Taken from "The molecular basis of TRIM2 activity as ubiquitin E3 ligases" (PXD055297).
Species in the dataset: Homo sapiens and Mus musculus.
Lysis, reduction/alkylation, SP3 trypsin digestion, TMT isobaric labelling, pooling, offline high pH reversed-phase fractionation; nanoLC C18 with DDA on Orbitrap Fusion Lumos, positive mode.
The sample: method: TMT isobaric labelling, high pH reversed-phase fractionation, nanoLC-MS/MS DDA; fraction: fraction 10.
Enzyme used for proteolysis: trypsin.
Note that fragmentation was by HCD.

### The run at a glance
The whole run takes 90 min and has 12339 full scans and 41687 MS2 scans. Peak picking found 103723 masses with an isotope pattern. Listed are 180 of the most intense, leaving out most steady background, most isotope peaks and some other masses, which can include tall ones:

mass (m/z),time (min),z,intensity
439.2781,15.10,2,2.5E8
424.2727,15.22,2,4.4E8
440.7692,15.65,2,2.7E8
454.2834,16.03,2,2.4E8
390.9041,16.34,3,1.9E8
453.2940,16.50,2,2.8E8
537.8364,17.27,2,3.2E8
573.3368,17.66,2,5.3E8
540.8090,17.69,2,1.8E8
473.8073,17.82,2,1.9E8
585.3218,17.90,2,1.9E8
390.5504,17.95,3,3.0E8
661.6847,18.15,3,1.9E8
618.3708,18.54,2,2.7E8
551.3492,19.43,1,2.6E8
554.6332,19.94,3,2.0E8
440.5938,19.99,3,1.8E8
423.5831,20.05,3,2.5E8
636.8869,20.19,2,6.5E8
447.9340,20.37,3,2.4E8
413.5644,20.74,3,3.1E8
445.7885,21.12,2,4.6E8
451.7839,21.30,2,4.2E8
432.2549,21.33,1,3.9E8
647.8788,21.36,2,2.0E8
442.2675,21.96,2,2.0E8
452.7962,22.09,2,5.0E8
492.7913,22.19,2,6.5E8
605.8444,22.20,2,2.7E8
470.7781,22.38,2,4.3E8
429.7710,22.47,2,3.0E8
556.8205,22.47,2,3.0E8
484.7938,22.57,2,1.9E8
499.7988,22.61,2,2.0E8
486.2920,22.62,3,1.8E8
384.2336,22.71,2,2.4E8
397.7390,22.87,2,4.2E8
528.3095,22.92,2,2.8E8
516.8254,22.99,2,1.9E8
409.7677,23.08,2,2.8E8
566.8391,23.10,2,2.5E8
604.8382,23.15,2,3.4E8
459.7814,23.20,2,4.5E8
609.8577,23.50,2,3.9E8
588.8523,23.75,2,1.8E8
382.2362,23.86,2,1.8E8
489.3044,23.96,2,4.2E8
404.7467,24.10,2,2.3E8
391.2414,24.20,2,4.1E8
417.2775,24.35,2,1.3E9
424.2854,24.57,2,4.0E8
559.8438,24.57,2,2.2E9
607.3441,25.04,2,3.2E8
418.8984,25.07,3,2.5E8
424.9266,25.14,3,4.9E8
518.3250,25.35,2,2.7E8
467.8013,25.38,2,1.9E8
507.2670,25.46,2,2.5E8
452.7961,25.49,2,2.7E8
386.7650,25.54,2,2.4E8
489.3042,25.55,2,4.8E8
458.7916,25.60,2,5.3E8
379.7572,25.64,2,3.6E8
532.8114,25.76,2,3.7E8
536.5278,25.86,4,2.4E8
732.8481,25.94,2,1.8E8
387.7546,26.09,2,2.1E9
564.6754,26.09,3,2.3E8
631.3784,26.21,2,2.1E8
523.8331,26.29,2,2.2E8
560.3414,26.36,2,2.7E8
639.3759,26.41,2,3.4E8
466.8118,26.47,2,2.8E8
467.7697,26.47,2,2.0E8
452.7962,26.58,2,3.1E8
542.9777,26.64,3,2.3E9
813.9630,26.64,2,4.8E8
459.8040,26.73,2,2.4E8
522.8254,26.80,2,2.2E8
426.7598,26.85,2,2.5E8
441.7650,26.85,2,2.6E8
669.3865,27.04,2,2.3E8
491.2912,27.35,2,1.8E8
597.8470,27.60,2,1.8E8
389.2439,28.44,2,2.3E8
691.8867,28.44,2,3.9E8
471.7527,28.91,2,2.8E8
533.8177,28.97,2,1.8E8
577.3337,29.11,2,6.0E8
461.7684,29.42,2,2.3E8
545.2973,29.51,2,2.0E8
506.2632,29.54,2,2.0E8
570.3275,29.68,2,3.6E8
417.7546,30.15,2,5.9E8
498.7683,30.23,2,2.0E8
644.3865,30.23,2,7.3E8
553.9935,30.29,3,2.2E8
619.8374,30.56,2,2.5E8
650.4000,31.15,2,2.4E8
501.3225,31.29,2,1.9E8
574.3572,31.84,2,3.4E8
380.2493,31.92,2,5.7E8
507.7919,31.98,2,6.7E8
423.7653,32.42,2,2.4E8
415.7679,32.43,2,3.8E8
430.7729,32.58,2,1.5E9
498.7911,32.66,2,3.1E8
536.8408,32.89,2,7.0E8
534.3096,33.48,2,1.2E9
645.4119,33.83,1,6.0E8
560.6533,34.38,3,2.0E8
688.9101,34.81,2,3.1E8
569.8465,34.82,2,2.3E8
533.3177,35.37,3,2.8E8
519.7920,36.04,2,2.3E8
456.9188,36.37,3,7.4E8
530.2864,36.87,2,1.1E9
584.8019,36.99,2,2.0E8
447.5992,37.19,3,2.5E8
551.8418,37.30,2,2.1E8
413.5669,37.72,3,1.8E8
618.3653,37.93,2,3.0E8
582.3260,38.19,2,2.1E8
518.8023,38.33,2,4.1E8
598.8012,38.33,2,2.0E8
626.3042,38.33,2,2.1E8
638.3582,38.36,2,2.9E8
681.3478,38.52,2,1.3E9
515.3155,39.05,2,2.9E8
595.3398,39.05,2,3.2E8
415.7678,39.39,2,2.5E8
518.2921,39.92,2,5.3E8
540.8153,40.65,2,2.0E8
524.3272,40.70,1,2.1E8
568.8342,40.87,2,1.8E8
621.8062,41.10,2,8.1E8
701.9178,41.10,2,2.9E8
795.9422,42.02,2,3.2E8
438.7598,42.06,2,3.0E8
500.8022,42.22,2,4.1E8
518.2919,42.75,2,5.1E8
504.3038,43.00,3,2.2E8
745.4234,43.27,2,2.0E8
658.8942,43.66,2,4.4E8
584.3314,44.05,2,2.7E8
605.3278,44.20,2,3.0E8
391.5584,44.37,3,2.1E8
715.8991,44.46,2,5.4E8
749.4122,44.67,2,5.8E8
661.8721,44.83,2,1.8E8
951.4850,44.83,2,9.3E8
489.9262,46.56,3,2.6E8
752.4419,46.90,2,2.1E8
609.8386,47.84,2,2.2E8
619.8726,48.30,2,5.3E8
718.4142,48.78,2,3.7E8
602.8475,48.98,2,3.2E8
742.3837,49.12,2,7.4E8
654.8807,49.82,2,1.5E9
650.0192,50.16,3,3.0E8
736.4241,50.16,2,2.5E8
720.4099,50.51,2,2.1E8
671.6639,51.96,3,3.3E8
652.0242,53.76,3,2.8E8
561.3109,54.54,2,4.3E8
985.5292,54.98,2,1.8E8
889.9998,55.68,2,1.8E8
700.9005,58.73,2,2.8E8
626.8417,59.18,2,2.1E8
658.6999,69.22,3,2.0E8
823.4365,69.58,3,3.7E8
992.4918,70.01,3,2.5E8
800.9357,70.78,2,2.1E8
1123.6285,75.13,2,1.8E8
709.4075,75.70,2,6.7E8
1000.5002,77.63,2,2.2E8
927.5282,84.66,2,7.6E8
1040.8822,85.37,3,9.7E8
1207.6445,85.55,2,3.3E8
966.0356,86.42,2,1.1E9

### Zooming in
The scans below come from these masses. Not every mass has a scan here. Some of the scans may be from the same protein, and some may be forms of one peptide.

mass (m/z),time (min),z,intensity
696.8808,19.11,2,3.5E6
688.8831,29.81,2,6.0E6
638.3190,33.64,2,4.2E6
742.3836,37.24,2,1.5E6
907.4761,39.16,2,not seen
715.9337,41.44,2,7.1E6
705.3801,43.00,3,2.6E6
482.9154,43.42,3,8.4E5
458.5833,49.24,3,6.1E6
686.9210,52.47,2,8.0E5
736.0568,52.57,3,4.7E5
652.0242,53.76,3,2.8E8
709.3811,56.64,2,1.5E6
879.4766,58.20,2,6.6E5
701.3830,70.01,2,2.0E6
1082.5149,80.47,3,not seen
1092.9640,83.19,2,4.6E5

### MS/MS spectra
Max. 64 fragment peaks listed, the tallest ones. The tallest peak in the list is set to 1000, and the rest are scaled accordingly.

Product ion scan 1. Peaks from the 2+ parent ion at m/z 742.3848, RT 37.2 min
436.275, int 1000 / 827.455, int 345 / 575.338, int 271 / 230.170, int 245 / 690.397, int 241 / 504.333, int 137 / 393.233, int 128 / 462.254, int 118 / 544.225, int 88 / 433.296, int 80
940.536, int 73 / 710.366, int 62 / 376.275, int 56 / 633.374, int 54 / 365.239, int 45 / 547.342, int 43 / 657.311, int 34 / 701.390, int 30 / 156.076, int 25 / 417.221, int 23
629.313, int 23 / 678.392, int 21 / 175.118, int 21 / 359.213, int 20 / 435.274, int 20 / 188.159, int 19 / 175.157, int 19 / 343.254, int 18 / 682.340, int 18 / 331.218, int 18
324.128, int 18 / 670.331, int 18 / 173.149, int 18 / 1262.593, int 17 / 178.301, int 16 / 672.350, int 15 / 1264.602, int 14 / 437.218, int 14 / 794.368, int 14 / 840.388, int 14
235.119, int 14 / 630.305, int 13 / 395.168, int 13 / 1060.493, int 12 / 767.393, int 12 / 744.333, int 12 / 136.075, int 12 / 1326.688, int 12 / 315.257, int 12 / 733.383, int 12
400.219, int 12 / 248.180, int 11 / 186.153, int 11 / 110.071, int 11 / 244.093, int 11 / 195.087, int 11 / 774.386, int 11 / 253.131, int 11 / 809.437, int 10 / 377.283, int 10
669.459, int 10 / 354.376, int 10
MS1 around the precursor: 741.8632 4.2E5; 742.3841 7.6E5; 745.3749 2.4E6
Peak annotations:
110.071	imm(H)
136.075	imm(Y)
230.170	whole tag
324.128	internal HGE
365.239	a1
376.275	y1
393.233	b1
395.168	internal HGEA
433.296	y2
504.333	y3
544.225	b2
629.313	a3
633.374	y4
657.311	b3
690.397	y5
733.383	precursor-18^2
794.368	b4
809.437	y6-18
827.455	y6
940.536	y7
Sequence: [TMT6plex]-YC[Trioxidation]LHGEAGK[TMT6plex], probability 90%

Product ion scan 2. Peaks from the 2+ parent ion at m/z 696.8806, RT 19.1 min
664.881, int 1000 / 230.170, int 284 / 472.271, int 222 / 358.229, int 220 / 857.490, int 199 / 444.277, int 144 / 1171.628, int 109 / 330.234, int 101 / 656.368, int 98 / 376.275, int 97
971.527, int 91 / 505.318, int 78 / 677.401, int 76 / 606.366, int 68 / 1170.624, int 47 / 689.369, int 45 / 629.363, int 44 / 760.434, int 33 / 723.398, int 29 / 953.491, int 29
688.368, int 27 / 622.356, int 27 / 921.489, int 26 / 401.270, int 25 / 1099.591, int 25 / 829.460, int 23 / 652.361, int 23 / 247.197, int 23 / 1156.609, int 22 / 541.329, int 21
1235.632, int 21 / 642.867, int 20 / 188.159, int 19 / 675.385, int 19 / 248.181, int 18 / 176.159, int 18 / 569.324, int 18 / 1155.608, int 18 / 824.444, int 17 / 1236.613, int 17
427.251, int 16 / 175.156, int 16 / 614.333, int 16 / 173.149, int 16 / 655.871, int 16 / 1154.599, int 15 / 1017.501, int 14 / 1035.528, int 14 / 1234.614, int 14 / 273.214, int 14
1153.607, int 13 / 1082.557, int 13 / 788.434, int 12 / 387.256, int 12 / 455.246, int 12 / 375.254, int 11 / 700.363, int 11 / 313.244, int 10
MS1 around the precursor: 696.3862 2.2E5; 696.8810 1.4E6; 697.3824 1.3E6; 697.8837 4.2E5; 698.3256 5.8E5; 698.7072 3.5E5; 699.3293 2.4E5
Peak annotations:
230.170	whole tag
330.234	a1
358.229	b1
376.275	y1
444.277	a2
455.246	b2-17
472.271	b2
505.318	y2
541.329	a3
569.324	b3
606.366	y3
652.361	b4-64
664.881	precursor-64^2
677.401	y4
688.368	precursor-17^2
723.398	b5-64
760.434	y5-64
824.444	y5
857.490	y6-64
921.489	y6
953.491	b7-64
1035.528	y7
Sequence: [TMT6plex]-QNPM[Oxidation]ATEK[TMT6plex], probability 99%

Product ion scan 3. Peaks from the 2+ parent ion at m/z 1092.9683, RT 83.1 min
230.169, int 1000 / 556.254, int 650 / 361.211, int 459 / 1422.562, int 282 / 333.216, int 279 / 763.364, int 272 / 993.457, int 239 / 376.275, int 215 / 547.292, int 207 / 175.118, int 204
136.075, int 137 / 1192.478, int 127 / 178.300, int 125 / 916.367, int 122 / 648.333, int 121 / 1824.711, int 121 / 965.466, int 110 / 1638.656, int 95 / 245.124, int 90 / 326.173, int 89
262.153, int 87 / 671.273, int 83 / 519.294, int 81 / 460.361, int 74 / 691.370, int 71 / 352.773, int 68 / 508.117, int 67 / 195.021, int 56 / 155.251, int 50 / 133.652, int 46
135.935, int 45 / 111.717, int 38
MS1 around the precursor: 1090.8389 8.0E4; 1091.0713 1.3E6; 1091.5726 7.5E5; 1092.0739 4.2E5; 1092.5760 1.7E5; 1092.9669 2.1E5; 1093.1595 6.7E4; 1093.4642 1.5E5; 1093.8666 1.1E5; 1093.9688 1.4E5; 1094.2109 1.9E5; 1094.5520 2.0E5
Peak annotations:
136.075	imm(Y)
175.118	y1
230.169	whole tag
245.124	y2-17
262.153	y2
333.216	a1
361.211	b1
519.294	a2
547.292	b2
556.254	y4
648.333	b3
671.273	y5
763.364	b4
916.367	y7
993.457	b6
1192.478	y9
1422.562	y11
1638.656	y13
1824.711	y14
Sequence: [TMT6plex]-MWTDTEFENMDMYSR, probability 99%

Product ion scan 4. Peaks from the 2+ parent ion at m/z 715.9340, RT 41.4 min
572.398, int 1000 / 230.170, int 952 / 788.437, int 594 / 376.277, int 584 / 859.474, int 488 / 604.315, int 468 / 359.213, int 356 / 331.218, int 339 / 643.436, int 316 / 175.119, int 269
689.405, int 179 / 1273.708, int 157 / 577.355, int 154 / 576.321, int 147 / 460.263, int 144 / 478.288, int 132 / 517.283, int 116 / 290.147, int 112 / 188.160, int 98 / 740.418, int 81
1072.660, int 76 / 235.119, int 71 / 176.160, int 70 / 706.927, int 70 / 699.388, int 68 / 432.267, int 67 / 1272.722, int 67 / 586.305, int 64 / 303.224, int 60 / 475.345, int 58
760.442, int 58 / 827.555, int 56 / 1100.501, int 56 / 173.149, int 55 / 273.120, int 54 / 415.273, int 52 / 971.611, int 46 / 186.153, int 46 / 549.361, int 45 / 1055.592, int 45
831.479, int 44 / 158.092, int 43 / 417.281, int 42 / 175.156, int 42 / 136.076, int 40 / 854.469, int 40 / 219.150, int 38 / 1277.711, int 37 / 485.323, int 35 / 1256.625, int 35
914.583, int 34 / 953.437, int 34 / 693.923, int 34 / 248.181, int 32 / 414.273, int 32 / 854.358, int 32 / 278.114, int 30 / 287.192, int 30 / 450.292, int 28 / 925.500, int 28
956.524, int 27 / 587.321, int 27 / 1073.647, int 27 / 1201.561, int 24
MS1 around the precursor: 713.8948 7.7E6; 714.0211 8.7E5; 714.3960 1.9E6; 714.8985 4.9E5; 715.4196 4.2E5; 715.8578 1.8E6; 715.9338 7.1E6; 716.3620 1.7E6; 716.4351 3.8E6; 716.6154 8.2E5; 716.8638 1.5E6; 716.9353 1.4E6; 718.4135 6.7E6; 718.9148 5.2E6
Peak annotations:
230.170	whole tag
331.218	a1
359.213	b1
376.277	y1
432.267	a2
460.263	b2
475.345	y2
517.283	b3
572.398	y3
576.321	a4
586.305	b4-18
604.315	b4
643.436	y4
699.388	b5-18
706.927	precursor-18^2
760.442	a6
788.437	b6
827.555	y6
831.479	a7
859.474	b7
914.583	y7
956.524	b8
971.611	y8
1055.592	b9
1072.660	y9
Sequence: [TMT6plex]-ETGSIAAPVK[TMT6plex], probability 99%

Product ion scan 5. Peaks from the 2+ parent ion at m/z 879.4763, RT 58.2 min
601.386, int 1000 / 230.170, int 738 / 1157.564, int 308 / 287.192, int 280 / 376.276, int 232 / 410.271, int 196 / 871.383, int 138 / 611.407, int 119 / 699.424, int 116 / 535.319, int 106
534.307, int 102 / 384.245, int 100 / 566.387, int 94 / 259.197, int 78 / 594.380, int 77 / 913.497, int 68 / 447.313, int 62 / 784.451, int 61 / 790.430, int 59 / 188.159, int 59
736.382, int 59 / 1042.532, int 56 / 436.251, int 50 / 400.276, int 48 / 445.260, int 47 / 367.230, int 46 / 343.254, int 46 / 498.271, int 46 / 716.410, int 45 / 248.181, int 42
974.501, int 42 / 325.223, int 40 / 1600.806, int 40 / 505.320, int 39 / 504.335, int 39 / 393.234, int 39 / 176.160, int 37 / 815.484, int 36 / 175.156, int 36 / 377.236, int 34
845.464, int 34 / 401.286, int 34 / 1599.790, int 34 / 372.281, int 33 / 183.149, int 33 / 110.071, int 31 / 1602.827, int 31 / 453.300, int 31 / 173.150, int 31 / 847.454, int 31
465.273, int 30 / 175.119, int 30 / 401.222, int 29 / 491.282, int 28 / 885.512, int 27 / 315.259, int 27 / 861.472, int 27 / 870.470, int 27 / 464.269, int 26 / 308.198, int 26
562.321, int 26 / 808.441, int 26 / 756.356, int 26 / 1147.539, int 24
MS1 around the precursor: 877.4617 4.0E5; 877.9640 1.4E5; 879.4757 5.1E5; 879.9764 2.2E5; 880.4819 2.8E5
Peak annotations:
230.170	whole tag
259.197	a1
287.192	b1
308.198	internal PPL
376.276	y1
384.245	b2
447.313	y2
453.300	a3
498.271	internal PPLW[Trp->Kynurenin]
504.335	y3
566.387	a4
594.380	b4
601.386	y4
716.410	y5
736.382	y11^2
756.356	internal PPLW[Trp->Kynurenin]EE
784.451	b5
845.464	y6
870.470	precursor-18^2
913.497	b6
974.501	y7
1042.532	b7
1147.539	y8-17
1157.564	b8
Sequence: [TMT6plex]-GPPLW[Trp->Kynurenin]EEDPGAK[TMT6plex], probability 90%

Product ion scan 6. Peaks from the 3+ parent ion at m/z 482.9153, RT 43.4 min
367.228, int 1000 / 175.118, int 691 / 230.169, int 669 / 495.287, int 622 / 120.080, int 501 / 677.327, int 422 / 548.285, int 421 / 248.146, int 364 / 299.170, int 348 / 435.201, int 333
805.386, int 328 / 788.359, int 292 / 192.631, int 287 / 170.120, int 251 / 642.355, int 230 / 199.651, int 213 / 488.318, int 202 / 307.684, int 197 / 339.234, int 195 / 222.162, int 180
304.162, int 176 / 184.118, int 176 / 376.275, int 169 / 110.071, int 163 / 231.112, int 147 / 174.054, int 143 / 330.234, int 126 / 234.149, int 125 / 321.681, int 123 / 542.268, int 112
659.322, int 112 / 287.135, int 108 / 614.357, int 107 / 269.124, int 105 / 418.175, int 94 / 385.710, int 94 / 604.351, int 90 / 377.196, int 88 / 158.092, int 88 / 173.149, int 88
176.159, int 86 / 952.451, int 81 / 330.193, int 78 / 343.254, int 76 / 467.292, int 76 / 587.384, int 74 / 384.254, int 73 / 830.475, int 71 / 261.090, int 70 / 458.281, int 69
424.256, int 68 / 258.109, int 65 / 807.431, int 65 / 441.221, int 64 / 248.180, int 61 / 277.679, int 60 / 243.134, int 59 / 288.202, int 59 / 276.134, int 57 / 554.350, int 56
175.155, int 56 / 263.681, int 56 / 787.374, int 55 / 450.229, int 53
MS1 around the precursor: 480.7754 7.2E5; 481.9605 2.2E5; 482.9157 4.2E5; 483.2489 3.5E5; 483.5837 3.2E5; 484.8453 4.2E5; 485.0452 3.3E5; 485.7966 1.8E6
Peak annotations:
110.071	imm(H)
120.080	imm(F)
158.092	y1-17
175.118	y1
184.118	b1^2
230.169	whole tag
243.134	internal EL
248.146	b2^2
258.109	internal QE
261.090	internal ME
276.134	internal QF
287.135	y2-17
304.162	y2
321.681	b3^2
339.234	a1
367.228	b1
377.196	b4-17^2
385.710	b4^2
418.175	y3-17
435.201	y3
441.221	b5-18^2
450.229	b5^2
467.292	a2
495.287	b2
548.285	y4
614.357	a3
642.355	b3
659.322	y5-18
677.327	y5
787.374	y6-18
788.359	y6-17
805.386	y6
952.451	y7
Sequence: [TMT6plex]-HQFQELMER, probability 99%

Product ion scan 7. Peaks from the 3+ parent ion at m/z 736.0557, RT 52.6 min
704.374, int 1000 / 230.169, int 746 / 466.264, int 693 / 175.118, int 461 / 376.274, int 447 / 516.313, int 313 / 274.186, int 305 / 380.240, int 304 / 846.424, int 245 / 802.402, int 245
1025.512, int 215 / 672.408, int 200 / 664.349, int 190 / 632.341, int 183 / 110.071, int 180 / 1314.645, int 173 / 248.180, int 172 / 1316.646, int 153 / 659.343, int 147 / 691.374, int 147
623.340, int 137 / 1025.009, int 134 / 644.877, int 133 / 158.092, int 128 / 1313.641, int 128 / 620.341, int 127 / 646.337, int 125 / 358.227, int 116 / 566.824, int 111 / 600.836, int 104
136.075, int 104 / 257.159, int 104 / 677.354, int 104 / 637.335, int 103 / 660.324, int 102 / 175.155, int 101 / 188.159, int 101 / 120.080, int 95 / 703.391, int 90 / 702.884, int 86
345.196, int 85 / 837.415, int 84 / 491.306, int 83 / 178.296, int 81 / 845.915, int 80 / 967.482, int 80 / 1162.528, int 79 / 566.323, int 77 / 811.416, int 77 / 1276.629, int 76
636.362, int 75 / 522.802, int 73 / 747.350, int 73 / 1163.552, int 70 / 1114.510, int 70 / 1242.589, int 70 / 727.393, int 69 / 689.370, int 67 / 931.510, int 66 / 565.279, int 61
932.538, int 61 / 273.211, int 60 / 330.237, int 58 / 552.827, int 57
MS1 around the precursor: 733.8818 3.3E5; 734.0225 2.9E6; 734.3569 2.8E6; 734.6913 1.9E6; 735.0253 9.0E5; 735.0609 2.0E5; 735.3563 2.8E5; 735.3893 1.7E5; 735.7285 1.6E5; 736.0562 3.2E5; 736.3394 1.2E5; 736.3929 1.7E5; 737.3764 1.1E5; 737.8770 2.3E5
Peak annotations:
158.092	y1-17
175.118	y1
230.169	whole tag
257.159	y2-17
274.186	y2
380.240	b3^2
466.264	b5^2
516.313	y4
522.802	b6^2
566.323	b7^2
637.335	b8-18^2
646.337	b8^2
702.884	b9^2
703.391	b9^2 M+1
802.402	y7
837.415	b12-17^2
Sequence: [TMT6plex]-K[TMT6plex]GDGDLSC[Carbamidomethyl]INGDIEVR, probability 99%

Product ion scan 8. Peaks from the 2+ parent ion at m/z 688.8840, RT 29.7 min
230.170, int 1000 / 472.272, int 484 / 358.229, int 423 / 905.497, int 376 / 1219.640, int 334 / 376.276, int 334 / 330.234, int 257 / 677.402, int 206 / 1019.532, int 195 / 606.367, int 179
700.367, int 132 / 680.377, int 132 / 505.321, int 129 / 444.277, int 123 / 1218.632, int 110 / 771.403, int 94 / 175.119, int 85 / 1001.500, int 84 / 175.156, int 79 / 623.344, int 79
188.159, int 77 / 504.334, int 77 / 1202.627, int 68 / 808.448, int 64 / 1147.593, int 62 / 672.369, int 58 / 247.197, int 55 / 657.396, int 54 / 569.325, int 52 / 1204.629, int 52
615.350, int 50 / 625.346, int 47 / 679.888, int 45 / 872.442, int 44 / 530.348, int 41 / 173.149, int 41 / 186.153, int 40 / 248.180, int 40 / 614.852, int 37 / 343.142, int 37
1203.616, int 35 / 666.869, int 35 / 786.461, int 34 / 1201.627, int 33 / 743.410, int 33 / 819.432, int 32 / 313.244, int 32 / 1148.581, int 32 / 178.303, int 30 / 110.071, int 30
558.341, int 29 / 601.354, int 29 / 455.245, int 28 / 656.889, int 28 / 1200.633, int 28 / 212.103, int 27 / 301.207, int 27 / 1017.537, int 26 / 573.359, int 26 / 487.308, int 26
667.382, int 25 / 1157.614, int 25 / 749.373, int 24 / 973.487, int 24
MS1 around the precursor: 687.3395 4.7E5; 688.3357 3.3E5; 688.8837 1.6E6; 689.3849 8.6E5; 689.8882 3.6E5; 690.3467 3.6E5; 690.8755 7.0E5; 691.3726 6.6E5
Relative to scan 2, the neutral mass is about 15.99 Da lighter. Recurring here: scan 2's b1, b2, b3, y1, y2, y3 and y4. Shifted by that mass: scan 2's y5 to 808.448, y6 to 905.497, y7 to 1019.532.
Peak annotations:
212.103	internal NP
230.170	whole tag
330.234	a1
343.142	internal NPM
358.229	b1
376.276	y1
444.277	a2
455.245	b2-17
472.272	b2
487.308	y2-18
505.321	y2
569.325	b3
606.367	y3
672.369	a4
677.402	y4
680.377	precursor-17^2
700.367	b4
743.410	a5
771.403	b5
808.448	y5
905.497	y6
1001.500	b7
1019.532	y7
Sequence: [TMT6plex]-QNPMATEK[TMT6plex], probability 99%

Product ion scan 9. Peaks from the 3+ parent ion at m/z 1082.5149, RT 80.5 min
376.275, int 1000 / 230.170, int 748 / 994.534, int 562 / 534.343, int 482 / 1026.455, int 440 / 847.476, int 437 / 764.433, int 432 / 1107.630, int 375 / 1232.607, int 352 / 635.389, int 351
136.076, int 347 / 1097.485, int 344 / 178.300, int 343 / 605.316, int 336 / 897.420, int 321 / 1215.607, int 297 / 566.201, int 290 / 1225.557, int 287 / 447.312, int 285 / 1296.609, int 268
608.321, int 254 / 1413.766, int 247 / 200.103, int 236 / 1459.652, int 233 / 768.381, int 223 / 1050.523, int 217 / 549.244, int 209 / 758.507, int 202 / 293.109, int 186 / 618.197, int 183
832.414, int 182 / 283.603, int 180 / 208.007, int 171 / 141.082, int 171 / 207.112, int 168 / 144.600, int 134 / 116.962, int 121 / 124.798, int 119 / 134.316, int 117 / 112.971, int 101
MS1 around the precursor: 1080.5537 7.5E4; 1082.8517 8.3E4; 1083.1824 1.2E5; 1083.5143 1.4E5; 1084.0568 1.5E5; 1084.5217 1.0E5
Peak annotations:
136.076	imm(Y)
200.103	internal AQ
230.170	whole tag
376.275	y1
447.312	y2
534.343	y3
605.316	b3
635.389	y4
764.433	y5
768.381	b4
847.476	y6-64
897.420	b5
994.534	y7-64
1026.455	b6
1225.557	b8
1459.652	b10
Sequence: [TMT6plex]-M[Oxidation]VEYEEAQAYADDNSLLFM[Oxidation]ETSAK[TMT6plex], probability 99%

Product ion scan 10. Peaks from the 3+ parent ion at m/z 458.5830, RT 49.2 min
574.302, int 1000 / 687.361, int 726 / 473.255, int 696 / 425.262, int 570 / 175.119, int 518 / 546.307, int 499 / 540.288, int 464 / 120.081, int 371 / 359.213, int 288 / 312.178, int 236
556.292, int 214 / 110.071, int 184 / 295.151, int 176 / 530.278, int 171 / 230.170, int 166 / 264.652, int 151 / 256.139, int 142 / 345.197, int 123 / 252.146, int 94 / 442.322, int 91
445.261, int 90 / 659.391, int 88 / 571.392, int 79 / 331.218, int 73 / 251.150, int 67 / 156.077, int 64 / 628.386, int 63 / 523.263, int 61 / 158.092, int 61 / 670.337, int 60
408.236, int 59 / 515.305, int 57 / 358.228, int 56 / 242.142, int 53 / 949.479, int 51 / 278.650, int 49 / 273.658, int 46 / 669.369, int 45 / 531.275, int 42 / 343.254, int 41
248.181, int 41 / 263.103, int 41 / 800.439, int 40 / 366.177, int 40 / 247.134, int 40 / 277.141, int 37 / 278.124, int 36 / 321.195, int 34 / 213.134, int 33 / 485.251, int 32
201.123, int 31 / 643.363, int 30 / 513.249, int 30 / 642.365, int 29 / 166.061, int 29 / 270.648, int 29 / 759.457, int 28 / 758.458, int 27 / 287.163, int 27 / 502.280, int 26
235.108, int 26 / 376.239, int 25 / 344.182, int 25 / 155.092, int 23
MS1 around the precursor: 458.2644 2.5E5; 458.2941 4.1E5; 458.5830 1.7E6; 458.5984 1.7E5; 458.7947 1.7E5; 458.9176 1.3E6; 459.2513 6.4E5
Peak annotations:
110.071	imm(H)
120.081	imm(F)
158.092	y1-17
175.119	y1
213.134	y3^2
230.170	whole tag
235.108	internal FD-28
251.150	internal IH
263.103	internal FD
270.648	y4^2
295.151	y2-17
312.178	y2
331.218	a1
344.182	y5^2
359.213	b1
366.177	internal DIH
408.236	y3-17
425.262	y3
445.261	a2
473.255	b2
523.263	y4-17
540.288	y4
546.307	a3
556.292	b3-18
574.302	b3
670.337	y5-17
687.361	y5
800.439	y6
949.479	b6
Sequence: [TMT6plex]-ENTLFDIHR, probability 99%

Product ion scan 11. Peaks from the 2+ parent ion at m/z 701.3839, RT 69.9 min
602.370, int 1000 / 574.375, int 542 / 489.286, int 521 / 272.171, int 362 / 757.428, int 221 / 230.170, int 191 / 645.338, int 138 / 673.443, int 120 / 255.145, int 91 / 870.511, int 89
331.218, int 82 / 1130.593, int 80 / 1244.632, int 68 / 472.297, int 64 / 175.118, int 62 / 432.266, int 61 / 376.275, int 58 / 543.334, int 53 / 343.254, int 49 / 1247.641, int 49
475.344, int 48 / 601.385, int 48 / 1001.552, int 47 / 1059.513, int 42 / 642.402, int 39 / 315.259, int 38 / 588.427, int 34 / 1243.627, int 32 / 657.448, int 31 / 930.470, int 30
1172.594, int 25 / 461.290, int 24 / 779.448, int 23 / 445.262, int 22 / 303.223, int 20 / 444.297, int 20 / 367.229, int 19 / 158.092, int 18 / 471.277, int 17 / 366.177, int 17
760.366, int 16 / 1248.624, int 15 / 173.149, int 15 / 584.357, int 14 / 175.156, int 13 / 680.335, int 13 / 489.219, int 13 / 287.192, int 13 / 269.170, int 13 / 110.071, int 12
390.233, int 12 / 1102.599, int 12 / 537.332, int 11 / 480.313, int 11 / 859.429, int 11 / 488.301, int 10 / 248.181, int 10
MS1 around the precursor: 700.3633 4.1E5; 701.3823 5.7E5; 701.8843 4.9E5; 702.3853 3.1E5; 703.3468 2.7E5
Peak annotations:
158.092	y1-17
175.118	y1
230.170	whole tag
255.145	y2-17
272.171	y2
315.259	a1
343.254	b1
444.297	a2
472.297	b2
543.334	b3
642.402	b4
645.338	y5
757.428	b5
760.366	y6
859.429	y7
870.511	b6
930.470	y8
1001.552	b7
1059.513	y9
1102.599	a8
1130.593	b8
Sequence: [TMT6plex]-LEAVDLMEPR, probability 99%

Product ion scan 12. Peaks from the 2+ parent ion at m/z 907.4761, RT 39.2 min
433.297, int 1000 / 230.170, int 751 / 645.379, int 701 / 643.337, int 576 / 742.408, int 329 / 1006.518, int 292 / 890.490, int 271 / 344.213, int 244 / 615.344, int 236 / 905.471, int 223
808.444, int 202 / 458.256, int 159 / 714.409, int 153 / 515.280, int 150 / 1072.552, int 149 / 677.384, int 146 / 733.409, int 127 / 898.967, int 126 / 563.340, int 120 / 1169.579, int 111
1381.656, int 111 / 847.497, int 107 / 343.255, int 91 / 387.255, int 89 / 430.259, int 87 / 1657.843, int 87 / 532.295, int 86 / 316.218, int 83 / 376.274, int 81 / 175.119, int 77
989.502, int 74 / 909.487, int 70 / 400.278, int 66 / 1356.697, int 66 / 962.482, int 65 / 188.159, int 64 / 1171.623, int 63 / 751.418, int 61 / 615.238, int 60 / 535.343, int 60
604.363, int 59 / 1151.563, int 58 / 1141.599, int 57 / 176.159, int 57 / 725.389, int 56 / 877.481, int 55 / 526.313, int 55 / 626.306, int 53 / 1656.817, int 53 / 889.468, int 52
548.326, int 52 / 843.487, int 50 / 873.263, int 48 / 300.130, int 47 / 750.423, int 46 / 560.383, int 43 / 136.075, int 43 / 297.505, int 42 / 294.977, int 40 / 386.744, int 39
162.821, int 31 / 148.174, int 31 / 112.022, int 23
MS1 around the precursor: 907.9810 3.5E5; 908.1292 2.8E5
Peak annotations:
136.075	imm(Y)
230.170	whole tag
300.130	internal NGQ
316.218	a1
344.213	b1
376.274	y1
430.259	a2
433.297	y2
458.256	b2
515.280	b3
548.326	y3
615.344	a4
626.306	b4-17
643.337	b4
645.379	y4
714.409	a5
742.408	b5
808.444	y5
898.967	precursor-17^2
905.471	b6
909.487	y6
989.502	b7-17
1006.518	b7
1072.552	y7
1151.563	b8-18
1169.579	b8
1171.623	y8
1356.697	y10
1381.656	b10
Sequence: [TMT6plex]-NNGQVYTYPDGK[TMT6plex], probability 99%

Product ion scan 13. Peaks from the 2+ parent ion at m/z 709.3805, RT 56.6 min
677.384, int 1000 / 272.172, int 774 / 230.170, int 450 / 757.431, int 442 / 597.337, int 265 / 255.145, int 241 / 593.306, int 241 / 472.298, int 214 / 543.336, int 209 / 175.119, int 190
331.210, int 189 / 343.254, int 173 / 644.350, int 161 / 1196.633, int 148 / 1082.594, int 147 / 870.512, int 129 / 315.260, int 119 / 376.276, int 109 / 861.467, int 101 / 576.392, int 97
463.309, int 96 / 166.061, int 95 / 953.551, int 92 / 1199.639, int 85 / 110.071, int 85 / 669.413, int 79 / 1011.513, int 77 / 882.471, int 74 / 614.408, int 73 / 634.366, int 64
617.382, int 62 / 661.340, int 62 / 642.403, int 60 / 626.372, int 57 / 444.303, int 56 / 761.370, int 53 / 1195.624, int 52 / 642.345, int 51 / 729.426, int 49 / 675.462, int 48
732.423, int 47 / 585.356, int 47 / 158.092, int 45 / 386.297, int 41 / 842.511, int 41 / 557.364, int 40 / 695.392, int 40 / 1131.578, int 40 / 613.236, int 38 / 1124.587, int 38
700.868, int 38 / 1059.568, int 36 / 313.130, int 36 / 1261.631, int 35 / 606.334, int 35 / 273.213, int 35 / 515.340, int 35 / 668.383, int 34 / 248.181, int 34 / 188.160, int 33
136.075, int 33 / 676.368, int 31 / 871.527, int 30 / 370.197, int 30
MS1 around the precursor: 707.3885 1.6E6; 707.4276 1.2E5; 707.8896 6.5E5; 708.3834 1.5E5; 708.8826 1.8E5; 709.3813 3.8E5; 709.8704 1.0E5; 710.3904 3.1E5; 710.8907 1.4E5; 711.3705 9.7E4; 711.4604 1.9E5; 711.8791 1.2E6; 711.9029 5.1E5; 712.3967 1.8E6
Against scan 11, this peptide measures about 15.99 Da heavier. Recurring here: scan 11's b1, b2, b3, b4, b5, b6, y1 and y2. Moved by the same mass: that scan's y5 to 661.340.
Peak annotations:
158.092	y1-17
175.119	y1
230.170	whole tag
255.145	y2-17
272.172	y2
315.260	a1
343.254	b1
444.303	a2
472.298	b2
515.340	a3
543.336	b3
597.337	y5-64
614.408	a4
642.403	b4
661.340	y5
677.384	precursor-64^2
700.868	precursor-17^2
757.431	b5
870.512	b6
882.471	y8-64
953.551	b7-64
1011.513	y9-64
1082.594	b8-64
Sequence: [TMT6plex]-LEAVDLM[Oxidation]EPR, probability 99%

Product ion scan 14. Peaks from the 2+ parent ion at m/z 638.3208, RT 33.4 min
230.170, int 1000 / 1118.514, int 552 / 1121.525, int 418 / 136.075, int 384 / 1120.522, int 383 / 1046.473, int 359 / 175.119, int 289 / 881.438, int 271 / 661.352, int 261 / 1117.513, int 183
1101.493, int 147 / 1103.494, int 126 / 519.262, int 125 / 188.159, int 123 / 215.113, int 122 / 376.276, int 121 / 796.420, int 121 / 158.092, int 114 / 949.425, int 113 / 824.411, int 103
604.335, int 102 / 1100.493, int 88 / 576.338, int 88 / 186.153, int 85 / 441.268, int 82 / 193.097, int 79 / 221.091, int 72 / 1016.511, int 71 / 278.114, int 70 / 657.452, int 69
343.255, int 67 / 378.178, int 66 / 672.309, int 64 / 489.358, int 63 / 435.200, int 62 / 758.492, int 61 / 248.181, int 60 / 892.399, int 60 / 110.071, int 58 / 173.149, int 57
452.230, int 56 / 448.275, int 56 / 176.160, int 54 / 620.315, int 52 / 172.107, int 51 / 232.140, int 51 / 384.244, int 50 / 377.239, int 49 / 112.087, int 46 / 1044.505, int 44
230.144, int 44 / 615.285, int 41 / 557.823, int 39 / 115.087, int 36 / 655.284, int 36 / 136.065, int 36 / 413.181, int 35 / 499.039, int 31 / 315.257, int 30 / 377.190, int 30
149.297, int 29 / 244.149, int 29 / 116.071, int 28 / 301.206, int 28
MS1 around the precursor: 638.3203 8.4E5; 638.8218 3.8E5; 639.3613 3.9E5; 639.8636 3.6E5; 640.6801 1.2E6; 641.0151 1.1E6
Peak annotations:
112.087	imm(R-17)
136.075	imm(Y)
158.092	y1-17
175.119	y1
215.113	y2-17
230.170	whole tag
232.140	y2
278.114	internal GGY
378.178	y3-17
384.244	b2
435.200	y4-17
441.268	b3
452.230	y4
576.338	a4
604.335	b4
615.285	y5
655.284	y6-17
661.352	b5
672.309	y6
796.420	a6
824.411	b6
881.438	b7
892.399	y8
949.425	y9
1016.511	a8
1044.505	b8
Sequence: [TMT6plex]-PGGYGYGYGR, probability 99%

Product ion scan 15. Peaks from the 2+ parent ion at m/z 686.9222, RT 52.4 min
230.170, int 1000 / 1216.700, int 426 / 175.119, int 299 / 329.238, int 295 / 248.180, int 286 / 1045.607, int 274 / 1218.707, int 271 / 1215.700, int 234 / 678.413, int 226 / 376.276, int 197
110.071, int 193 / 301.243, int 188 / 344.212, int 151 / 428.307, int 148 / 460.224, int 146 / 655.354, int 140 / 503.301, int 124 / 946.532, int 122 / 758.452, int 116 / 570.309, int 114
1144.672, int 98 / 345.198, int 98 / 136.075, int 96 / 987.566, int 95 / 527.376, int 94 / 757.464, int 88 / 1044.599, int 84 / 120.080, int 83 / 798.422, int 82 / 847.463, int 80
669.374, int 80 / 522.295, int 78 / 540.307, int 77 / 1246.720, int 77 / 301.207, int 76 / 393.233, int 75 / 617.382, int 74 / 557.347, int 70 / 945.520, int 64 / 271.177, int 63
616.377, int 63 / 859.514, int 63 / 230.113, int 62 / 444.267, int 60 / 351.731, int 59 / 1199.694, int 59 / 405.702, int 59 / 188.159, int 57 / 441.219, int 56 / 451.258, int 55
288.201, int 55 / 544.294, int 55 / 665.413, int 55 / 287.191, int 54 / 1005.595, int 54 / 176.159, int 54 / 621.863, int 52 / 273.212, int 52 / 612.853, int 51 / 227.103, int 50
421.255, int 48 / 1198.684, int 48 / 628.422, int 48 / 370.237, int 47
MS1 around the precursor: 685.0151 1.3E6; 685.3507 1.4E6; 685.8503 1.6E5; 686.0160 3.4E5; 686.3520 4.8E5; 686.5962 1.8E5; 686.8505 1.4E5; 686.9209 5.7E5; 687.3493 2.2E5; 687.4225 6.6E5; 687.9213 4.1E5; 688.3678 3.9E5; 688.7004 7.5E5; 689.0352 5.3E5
Peak annotations:
175.119	y1
230.170	whole tag
271.177	y2-17
288.201	y2
301.243	a1
329.238	b1
428.307	b2
527.376	b3
616.377	y5
628.422	b4
678.413	precursor-17^2
757.464	b5
1044.599	y9
Sequence: [TMT6plex]-VVVTETQVIR, probability 99%

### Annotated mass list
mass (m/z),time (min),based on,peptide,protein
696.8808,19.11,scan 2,[TMT6plex]-QNPM[Oxidation]ATEK[TMT6plex],Pds5a
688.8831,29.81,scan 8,[TMT6plex]-QNPMATEK[TMT6plex],Pds5a
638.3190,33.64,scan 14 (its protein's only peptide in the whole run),[TMT6plex]-PGGYGYGYGR,Rbm3 (rests on one peptide)
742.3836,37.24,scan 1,[TMT6plex]-YC[Trioxidation]LHGEAGK[TMT6plex],Pds5a
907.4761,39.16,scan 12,[TMT6plex]-NNGQVYTYPDGK[TMT6plex],Mbtd1
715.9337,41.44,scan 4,[TMT6plex]-ETGSIAAPVK[TMT6plex],Mbtd1
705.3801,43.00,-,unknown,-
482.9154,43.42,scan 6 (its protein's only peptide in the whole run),[TMT6plex]-HQFQELMER,Mprip (rests on one peptide)
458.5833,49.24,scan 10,[TMT6plex]-ENTLFDIHR,Atad2b
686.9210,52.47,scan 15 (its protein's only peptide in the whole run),[TMT6plex]-VVVTETQVIR,Tubgcp5 (rests on one peptide)
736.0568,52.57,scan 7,[TMT6plex]-K[TMT6plex]GDGDLSC[Carbamidomethyl]INGDIEVR,Atad2b
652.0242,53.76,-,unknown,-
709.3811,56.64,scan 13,[TMT6plex]-LEAVDLM[Oxidation]EPR,Mbtd1 (or a close relative)
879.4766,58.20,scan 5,[TMT6plex]-GPPLW[Trp->Kynurenin]EEDPGAK[TMT6plex],Pdia5
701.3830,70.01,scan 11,[TMT6plex]-LEAVDLMEPR,Mbtd1 (or a close relative)
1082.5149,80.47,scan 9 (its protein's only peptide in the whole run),[TMT6plex]-M[Oxidation]VEYEEAQAYADDNSLLFM[Oxidation]ETSAK[TMT6plex],Rab5b (rests on one peptide)
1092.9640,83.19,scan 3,[TMT6plex]-MWTDTEFENMDMYSR,Atad2b

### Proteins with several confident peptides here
- Scans 1, 2 and 8: 2 peptides of Sister chromatid cohesion protein PDS5 homolog A (Pds5a, Q6A026). These scans cover residues 428-436 and 984-991 of its 1332 residues.
- Scans 3, 7 and 10: 3 peptides of ATPase family, AAA domain containing 2B (Atad2b, E9Q166). These scans cover residues 150-165, 218-232 and 308-316 of its 1460 residues.
- Scans 4, 11, 12 and 13: 3 peptides of MBT domain-containing protein 1 (Mbtd1, Q6P5G3). These scans cover residues 37-48, 475-484 and 501-510 of its 631 residues. 1 of the peptides could also come from a close relative.